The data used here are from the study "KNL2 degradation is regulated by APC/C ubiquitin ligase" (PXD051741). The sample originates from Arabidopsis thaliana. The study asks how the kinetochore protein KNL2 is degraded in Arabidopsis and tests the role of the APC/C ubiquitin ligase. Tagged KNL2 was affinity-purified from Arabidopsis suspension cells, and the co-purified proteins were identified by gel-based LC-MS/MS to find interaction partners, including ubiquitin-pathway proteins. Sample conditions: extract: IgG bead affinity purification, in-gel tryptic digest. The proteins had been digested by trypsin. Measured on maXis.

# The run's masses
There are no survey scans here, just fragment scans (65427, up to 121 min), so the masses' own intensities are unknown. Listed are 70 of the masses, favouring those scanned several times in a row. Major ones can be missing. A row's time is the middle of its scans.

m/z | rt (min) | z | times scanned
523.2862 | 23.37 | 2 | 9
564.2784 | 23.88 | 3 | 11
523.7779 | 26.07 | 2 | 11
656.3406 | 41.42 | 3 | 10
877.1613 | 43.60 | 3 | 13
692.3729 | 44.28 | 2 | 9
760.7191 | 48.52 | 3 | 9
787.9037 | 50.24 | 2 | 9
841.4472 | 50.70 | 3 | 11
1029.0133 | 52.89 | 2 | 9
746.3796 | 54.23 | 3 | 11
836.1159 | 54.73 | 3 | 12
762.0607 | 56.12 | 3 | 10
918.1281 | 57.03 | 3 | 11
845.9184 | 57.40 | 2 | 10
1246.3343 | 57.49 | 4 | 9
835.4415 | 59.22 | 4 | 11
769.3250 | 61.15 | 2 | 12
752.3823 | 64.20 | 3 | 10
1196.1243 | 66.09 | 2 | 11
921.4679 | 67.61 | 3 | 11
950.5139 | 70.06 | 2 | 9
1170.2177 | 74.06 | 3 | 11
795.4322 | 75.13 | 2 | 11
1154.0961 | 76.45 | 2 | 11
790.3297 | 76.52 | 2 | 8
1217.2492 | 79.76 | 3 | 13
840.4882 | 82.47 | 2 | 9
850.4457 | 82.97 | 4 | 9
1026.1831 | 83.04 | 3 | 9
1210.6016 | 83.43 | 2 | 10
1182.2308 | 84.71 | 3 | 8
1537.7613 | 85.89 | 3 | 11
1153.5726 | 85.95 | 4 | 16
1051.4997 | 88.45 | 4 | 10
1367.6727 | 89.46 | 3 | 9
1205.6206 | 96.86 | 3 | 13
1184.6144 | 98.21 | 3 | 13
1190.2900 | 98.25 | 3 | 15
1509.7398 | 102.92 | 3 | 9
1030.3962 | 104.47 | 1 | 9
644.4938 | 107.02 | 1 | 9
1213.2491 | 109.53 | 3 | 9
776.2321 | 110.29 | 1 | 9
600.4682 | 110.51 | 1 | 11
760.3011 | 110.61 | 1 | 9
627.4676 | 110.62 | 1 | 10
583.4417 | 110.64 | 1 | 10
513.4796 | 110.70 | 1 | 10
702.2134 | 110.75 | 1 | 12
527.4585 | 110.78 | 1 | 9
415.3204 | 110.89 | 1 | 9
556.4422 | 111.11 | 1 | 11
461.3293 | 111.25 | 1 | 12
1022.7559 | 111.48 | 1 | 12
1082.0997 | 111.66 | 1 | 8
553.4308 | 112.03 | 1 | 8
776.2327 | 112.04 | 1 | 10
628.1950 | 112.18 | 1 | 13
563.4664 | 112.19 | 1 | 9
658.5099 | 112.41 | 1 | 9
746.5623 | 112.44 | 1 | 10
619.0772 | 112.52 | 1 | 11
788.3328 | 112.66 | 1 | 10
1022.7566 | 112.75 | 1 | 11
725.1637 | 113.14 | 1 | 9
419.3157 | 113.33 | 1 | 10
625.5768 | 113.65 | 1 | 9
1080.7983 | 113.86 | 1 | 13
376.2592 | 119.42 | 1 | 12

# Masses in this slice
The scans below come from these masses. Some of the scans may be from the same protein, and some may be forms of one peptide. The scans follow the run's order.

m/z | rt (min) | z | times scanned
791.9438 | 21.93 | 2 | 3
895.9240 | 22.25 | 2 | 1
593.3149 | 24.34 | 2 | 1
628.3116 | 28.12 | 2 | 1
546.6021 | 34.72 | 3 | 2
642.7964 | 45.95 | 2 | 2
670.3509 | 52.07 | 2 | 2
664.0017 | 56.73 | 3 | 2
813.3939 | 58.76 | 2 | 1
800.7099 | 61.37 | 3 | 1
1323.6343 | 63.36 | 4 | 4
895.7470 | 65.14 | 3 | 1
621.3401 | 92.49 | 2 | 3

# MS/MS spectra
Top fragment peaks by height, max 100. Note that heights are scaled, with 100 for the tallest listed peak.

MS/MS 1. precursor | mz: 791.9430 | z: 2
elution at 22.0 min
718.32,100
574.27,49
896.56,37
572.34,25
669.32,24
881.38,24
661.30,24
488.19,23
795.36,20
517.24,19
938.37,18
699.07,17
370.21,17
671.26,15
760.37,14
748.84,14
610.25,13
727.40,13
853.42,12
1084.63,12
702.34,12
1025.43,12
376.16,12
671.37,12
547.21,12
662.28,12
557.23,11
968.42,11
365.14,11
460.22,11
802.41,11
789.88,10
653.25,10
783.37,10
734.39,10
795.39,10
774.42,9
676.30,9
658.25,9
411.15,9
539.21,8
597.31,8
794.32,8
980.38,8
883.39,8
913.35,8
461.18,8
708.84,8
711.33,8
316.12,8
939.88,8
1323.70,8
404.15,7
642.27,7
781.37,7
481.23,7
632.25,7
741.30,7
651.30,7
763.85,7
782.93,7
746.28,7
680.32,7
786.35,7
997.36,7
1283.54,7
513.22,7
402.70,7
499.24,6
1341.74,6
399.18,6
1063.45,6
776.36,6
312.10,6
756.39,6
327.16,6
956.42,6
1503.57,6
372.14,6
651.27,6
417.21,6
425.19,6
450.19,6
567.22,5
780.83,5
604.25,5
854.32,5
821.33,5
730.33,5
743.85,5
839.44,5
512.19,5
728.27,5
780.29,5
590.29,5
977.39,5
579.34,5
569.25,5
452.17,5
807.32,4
Peptide candidates:
1. LQQESTPVKPSAGLK, high, 90%
Fragment matches: {"y6": 572.34, "y9": 896.56, "y11": 1084.63, "y13": 1341.74, "y13^2": 671.37, "b3": 370.21, "b4": 499.24, "b13": 1323.70, "b4-H2O": 481.23, "b5-NH3": 569.25, "b6-H2O": 669.32, "precursor-H2O^2": 782.93}

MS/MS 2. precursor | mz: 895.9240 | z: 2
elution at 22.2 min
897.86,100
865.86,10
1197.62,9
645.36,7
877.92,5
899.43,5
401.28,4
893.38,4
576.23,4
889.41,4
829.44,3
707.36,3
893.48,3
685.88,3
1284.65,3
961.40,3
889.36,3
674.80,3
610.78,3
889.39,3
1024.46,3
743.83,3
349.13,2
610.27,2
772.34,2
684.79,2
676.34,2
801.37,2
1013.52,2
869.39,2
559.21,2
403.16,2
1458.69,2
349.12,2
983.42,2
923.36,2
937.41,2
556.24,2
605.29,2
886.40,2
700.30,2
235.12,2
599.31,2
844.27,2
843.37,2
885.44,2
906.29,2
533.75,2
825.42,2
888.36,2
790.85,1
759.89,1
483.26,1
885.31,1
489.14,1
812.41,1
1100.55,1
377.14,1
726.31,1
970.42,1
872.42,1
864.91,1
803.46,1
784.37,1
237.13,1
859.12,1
Peptide candidates:
1. SASSSSSPSPSPSPSLSNK, high, 90%
Fragment matches: {"y6": 645.36, "y8": 829.44, "y10": 1013.52, "y11": 1100.55, "y12": 1197.62, "y12^2": 599.31, "y13": 1284.65, "y15": 1458.69, "y8-NH3": 812.41, "y9-NH3": 899.43, "b7-H2O": 576.23}

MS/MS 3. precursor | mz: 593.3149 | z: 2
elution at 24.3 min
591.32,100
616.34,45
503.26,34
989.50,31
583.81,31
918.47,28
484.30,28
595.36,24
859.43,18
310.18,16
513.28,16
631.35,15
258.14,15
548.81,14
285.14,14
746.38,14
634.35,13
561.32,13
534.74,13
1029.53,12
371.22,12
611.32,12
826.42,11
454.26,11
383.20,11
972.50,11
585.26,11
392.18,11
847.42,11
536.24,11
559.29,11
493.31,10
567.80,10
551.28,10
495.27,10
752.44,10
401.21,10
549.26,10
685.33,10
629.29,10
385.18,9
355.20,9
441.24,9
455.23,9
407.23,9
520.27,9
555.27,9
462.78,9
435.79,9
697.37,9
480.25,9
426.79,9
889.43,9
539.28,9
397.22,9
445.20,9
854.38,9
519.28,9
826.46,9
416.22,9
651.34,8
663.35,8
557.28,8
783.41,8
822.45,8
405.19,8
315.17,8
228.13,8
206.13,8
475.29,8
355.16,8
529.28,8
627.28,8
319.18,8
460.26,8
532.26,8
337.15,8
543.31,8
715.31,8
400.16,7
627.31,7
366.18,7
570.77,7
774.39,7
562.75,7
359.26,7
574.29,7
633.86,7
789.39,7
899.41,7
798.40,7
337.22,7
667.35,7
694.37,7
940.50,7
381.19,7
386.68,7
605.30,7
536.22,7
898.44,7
Peptide candidates:
1. VPAATDASLQGR, high, 90%
Fragment matches: {"y6": 631.35, "y7": 746.38, "y8": 847.42, "y9": 918.47, "y10": 989.50, "b6": 555.27, "b9": 826.42}

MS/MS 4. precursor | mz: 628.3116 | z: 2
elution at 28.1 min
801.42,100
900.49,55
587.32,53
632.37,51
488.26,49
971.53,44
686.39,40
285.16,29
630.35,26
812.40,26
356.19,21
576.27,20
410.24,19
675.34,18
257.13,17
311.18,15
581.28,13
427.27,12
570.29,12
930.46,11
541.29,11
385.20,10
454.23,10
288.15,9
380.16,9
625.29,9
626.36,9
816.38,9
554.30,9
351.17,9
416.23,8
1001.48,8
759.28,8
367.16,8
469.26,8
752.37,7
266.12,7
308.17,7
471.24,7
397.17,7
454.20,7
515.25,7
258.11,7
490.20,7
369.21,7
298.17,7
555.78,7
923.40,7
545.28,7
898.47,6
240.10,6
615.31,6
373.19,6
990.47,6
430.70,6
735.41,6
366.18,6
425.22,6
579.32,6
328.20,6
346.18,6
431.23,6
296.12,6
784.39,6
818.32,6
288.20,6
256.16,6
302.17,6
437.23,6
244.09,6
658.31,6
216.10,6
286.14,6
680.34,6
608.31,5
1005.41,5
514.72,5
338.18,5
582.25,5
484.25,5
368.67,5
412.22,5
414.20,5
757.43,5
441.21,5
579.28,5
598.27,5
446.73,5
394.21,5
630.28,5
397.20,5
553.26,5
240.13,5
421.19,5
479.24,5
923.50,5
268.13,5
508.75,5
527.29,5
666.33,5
Peptide candidates:
1. PAAGFHVTEGNR, low, 50%
Fragment matches: {"y3": 346.18, "y5": 576.27, "y6": 675.34, "y6^2": 338.18, "y7": 812.40, "y9^2": 508.75, "b3": 240.13, "b6": 581.28, "b7": 680.34, "y6-NH3": 658.31, "y8-H2O^2": 471.24}

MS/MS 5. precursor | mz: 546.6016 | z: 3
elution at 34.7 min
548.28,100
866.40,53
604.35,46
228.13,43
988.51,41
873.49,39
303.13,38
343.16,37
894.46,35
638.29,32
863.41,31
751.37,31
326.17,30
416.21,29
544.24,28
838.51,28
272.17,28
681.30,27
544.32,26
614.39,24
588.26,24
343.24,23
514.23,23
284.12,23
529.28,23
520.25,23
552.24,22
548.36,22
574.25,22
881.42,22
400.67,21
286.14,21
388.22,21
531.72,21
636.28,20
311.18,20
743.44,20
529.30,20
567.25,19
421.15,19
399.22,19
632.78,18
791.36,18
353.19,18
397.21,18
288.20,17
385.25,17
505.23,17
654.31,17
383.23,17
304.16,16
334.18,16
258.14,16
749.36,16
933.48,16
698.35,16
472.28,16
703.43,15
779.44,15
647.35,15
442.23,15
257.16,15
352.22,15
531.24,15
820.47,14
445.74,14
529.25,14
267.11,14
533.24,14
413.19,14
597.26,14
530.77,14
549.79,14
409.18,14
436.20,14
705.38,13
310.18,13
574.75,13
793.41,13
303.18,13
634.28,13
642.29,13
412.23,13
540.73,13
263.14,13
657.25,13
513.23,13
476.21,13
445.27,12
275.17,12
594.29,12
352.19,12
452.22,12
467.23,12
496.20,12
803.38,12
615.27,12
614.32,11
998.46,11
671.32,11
Peptide candidates:
1. EHGDLEHFDLAVQK, high, 90%
Fragment matches: {"y2": 275.17, "y4": 445.27, "y7": 820.47, "b2": 267.11, "b5": 552.24, "b6": 681.30, "b9^2": 540.73, "b10^2": 597.26, "b11^2": 632.78, "y2-H2O": 257.16, "y2-NH3": 258.14, "b4-H2O": 421.15, "b7-H2O^2": 400.67, "b9-H2O^2": 531.72, "b10-H2O^2": 588.26}

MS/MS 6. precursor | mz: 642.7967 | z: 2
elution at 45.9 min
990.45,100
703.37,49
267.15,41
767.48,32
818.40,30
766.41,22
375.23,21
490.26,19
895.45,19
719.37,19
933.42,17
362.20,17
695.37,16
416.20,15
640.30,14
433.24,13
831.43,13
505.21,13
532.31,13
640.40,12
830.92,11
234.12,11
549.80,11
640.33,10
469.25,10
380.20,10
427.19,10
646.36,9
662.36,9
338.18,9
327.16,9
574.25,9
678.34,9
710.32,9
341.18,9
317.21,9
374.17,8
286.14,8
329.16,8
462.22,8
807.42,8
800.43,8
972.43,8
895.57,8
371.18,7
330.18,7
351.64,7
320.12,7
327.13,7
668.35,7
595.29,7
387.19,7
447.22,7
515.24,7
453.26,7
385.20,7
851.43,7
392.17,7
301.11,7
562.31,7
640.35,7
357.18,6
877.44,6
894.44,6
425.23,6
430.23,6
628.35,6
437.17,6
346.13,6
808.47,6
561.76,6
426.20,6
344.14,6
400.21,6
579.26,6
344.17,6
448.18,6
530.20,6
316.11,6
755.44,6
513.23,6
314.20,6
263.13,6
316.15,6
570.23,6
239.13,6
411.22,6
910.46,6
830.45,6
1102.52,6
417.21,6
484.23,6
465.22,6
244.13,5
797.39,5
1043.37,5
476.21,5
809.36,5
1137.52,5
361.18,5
Peptide candidates:
1. FFGDDGGVDSIR, very high, 99%
Fragment matches: {"y3": 375.23, "y4": 490.26, "y6": 646.36, "y7": 703.37, "y8": 818.40, "y10": 990.45, "y11": 1137.52, "y6-H2O": 628.35, "y10-H2O": 972.43, "a2": 267.15, "int DSI": 316.15, "int FGD": 320.12}

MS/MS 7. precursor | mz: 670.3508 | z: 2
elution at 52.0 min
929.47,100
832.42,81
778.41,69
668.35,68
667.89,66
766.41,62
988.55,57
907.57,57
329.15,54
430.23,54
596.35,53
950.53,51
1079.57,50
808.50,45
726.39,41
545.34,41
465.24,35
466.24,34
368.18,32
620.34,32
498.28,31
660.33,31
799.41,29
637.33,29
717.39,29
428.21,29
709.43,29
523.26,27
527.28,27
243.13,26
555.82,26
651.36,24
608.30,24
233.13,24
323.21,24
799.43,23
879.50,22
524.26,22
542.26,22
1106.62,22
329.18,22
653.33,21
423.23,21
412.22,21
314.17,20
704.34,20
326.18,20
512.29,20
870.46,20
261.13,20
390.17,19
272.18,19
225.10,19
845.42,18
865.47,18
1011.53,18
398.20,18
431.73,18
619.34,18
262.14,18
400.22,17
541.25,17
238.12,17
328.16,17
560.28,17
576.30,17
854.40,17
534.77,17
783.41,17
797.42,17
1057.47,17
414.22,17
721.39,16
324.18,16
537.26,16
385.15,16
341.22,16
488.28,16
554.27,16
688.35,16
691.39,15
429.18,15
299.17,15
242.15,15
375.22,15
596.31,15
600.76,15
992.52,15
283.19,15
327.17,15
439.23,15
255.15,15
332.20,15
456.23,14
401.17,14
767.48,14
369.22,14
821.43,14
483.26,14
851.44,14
Peptide candidates:
1. M[+15.9949]LEALDYSLIR, high, 90%
Fragment matches: {"y6": 766.41, "y7": 879.50, "y8": 950.53, "y9": 1079.57, "b2": 261.13, "b3": 390.17}

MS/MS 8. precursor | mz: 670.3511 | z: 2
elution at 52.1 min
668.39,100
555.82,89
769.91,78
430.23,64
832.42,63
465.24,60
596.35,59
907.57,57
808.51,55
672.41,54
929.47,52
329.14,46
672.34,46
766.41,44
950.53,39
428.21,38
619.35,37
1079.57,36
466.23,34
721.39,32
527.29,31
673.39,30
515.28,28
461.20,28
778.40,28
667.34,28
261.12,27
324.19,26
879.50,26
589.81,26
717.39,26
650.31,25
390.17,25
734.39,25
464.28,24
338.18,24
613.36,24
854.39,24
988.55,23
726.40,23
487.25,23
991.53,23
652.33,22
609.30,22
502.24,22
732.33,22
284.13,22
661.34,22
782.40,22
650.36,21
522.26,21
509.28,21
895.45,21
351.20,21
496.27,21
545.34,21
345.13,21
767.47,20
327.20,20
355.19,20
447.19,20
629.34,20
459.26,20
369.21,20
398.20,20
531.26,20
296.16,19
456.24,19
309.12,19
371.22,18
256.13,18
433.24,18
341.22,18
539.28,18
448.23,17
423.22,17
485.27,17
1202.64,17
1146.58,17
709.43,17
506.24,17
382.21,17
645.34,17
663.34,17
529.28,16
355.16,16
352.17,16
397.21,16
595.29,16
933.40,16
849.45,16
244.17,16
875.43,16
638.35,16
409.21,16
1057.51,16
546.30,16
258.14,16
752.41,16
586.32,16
The same precursor as scan 7 and at about the same time. Shared peaks include scan 7's b2, b3, y6, y7, y8 and y9.
Peptide candidates:
1. M[+15.9949]LEALDYSLIR, high, 90%
Fragment matches: {"y6": 766.41, "y7": 879.50, "y8": 950.53, "y9": 1079.57, "b2": 261.12, "b3": 390.17, "b4": 461.20, "precursor-CH4SO^2": 638.35, "precursor-H2O^2": 661.34}

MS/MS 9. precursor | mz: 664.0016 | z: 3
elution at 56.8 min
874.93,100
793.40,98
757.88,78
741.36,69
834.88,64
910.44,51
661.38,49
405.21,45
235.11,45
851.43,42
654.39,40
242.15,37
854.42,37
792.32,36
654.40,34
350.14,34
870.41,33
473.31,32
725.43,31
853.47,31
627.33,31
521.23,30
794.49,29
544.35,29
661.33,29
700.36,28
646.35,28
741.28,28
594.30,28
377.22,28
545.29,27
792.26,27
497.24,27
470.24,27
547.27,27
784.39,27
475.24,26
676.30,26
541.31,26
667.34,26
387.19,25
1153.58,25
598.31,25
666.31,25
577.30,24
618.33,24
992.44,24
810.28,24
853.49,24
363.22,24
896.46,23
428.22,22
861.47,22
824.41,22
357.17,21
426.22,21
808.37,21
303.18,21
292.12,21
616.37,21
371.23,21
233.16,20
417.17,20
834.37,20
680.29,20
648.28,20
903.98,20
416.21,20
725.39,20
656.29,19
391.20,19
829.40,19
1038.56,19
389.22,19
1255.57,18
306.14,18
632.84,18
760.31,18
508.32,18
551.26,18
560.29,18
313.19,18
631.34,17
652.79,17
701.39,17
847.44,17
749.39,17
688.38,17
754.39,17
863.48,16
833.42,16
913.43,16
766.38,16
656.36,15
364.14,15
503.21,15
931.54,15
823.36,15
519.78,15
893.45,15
Peptide candidates:
1. GLAYADFVDDEHLAAAIAK, very high, 99%
Fragment matches: {"y5": 473.31, "y6": 544.35, "y8": 794.49, "y10": 1038.56, "y10^2": 519.78, "y11": 1153.58, "y11^2": 577.30, "y13^2": 700.36, "y14^2": 757.88, "y15^2": 793.40, "y16^2": 874.93, "y17^2": 910.44, "b3": 242.15, "b4": 405.21, "y15-H2O^2": 784.39, "b18-H2O^2": 913.43, "a4": 377.22, "int AYA": 306.14, "int YAD": 350.14}

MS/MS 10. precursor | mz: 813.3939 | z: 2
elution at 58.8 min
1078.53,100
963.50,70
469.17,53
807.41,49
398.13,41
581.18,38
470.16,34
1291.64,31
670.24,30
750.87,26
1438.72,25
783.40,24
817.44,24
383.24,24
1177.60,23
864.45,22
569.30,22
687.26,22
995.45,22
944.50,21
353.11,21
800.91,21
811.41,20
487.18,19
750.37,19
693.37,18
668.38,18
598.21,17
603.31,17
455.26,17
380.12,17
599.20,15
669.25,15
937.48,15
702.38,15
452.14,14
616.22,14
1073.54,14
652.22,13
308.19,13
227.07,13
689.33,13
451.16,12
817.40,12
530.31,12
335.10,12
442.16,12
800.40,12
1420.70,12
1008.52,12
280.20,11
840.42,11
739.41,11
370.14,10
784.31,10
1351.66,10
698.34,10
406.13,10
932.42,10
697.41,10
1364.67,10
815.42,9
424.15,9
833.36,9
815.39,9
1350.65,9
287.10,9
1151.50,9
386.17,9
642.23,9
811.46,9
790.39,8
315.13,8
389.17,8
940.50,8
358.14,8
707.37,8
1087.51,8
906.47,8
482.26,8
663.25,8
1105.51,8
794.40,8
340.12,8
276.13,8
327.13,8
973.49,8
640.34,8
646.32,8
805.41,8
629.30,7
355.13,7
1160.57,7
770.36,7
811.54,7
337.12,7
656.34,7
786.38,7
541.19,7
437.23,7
Peptide candidates:
1. FQNYEELVAELDR, high, 90%
Fragment matches: {"y5": 603.31, "y6": 702.38, "y8": 944.50, "y9": 1073.54, "y11": 1350.65, "b2": 276.13, "y11 13C": 1351.66}

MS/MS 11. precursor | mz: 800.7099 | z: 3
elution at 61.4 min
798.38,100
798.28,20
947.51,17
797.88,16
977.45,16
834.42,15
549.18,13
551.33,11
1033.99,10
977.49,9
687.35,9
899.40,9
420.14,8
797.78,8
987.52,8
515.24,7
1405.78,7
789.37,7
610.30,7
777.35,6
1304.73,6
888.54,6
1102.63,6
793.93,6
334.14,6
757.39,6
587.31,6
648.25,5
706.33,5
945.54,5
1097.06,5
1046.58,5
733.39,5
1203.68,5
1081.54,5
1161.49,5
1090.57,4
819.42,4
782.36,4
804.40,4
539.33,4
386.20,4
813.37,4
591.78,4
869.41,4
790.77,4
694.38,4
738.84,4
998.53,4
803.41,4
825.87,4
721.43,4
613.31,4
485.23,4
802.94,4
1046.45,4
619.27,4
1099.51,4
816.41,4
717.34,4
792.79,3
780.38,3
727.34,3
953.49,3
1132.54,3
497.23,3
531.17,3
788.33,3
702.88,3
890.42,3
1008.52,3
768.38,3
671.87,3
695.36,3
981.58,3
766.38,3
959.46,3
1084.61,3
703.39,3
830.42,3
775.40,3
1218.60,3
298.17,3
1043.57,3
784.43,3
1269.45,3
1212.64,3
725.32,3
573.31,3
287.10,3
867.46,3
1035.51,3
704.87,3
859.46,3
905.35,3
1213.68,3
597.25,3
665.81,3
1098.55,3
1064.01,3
Peptide candidates:
1. GFELSEIAGHVVDFSSDQYGSR, high, 90%
Fragment matches: {"y5": 610.30, "y6": 725.32, "y8": 899.40, "y9": 1046.45, "y10": 1161.49, "y14^2": 777.35, "y16^2": 869.41, "y18^2": 977.45, "y19^2": 1033.99, "b3": 334.14}

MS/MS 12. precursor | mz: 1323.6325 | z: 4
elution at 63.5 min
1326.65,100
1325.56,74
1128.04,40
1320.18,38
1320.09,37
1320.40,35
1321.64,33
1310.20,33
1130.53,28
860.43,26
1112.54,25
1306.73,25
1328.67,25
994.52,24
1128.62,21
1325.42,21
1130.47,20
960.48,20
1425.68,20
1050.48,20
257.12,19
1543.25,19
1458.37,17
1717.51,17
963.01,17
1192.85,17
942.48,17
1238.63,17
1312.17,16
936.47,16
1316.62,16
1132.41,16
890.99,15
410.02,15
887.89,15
Peptide candidates: no confident match

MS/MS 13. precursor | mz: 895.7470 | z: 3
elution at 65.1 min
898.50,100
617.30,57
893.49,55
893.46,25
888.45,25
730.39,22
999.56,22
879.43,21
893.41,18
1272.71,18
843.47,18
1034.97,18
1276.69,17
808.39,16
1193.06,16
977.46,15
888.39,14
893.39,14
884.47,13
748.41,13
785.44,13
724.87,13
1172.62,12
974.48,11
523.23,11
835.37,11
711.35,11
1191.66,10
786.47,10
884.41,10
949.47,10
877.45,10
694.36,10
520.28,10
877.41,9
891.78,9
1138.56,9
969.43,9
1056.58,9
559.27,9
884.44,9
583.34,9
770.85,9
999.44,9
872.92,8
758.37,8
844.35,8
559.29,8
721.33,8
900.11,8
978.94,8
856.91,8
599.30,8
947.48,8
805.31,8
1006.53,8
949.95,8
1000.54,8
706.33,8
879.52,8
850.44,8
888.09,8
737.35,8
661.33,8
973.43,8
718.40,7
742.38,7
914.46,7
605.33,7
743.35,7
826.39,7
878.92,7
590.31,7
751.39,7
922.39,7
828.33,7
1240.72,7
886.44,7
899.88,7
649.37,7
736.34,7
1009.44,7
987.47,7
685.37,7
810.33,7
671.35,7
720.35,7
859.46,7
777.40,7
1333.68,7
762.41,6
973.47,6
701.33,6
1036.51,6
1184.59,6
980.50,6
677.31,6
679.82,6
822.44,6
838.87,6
Peptide candidates:
1. GNEDSSFGDDYEKEIGVLLGEQQR, low, 60%
Fragment matches: {"y5": 617.30, "y6": 730.39, "y7": 843.47, "y9": 999.56, "y21^2": 1193.06, "b19^2": 1034.97, "y5-H2O": 599.30, "y14-H2O^2": 822.44, "b18-H2O^2": 969.43}

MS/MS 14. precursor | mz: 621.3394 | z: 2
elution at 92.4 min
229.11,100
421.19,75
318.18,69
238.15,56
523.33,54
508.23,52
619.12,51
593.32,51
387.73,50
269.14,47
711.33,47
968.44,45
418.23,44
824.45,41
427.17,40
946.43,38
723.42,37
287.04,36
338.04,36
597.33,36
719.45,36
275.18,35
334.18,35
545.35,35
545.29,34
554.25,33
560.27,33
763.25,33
Peptide candidates: unidentified

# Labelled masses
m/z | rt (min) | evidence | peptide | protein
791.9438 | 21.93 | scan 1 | LQQESTPVKPSAGLK | hypothetical protein (A0A7G2F229)
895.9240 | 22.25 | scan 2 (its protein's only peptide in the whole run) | SASSSSSPSPSPSPSLSNK | MSH6 (rests on one peptide)
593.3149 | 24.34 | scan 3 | VPAATDASLQGR | ARF2
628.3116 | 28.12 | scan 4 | PAAGFHVTEGNR (only a guess) | hypothetical protein (A0A7G2F229), if the peptide is right
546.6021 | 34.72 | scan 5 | EHGDLEHFDLAVQK | hypothetical protein (A0A7G2F229)
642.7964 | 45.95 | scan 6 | FFGDDGGVDSIR | hypothetical protein (A0A7G2F229)
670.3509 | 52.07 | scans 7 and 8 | M[+15.9949]LEALDYSLIR | hypothetical protein (A0A7G2F229)
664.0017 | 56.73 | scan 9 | GLAYADFVDDEHLAAAIAK | hypothetical protein (A0A7G2F229)
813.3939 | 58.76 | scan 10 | FQNYEELVAELDR | ARF2
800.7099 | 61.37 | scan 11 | GFELSEIAGHVVDFSSDQYGSR | hypothetical protein (A0A7G2EG09)
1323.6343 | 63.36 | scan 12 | unlabelled | -
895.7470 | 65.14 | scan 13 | GNEDSSFGDDYEKEIGVLLGEQQR (uncertain) | hypothetical protein (A0A7G2EG09) (or a close relative), if the peptide is right
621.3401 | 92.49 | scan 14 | unlabelled | -

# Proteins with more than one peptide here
- Scans 1, 5, 6, 7, 8 and 9: 5 peptides of hypothetical protein (AT9943_LOCUS16530, A0A7G2F229). These scans cover residues 421-431, 536-549, 562-576, 670-681 and 704-722 of its 828 residues. Scan 4 may belong here too.
- Scans 3 and 10: 2 peptides of Auxin response factor 2 (ARF2, Q94JM3). These scans cover residues 575-586 and 754-766 of its 859 residues.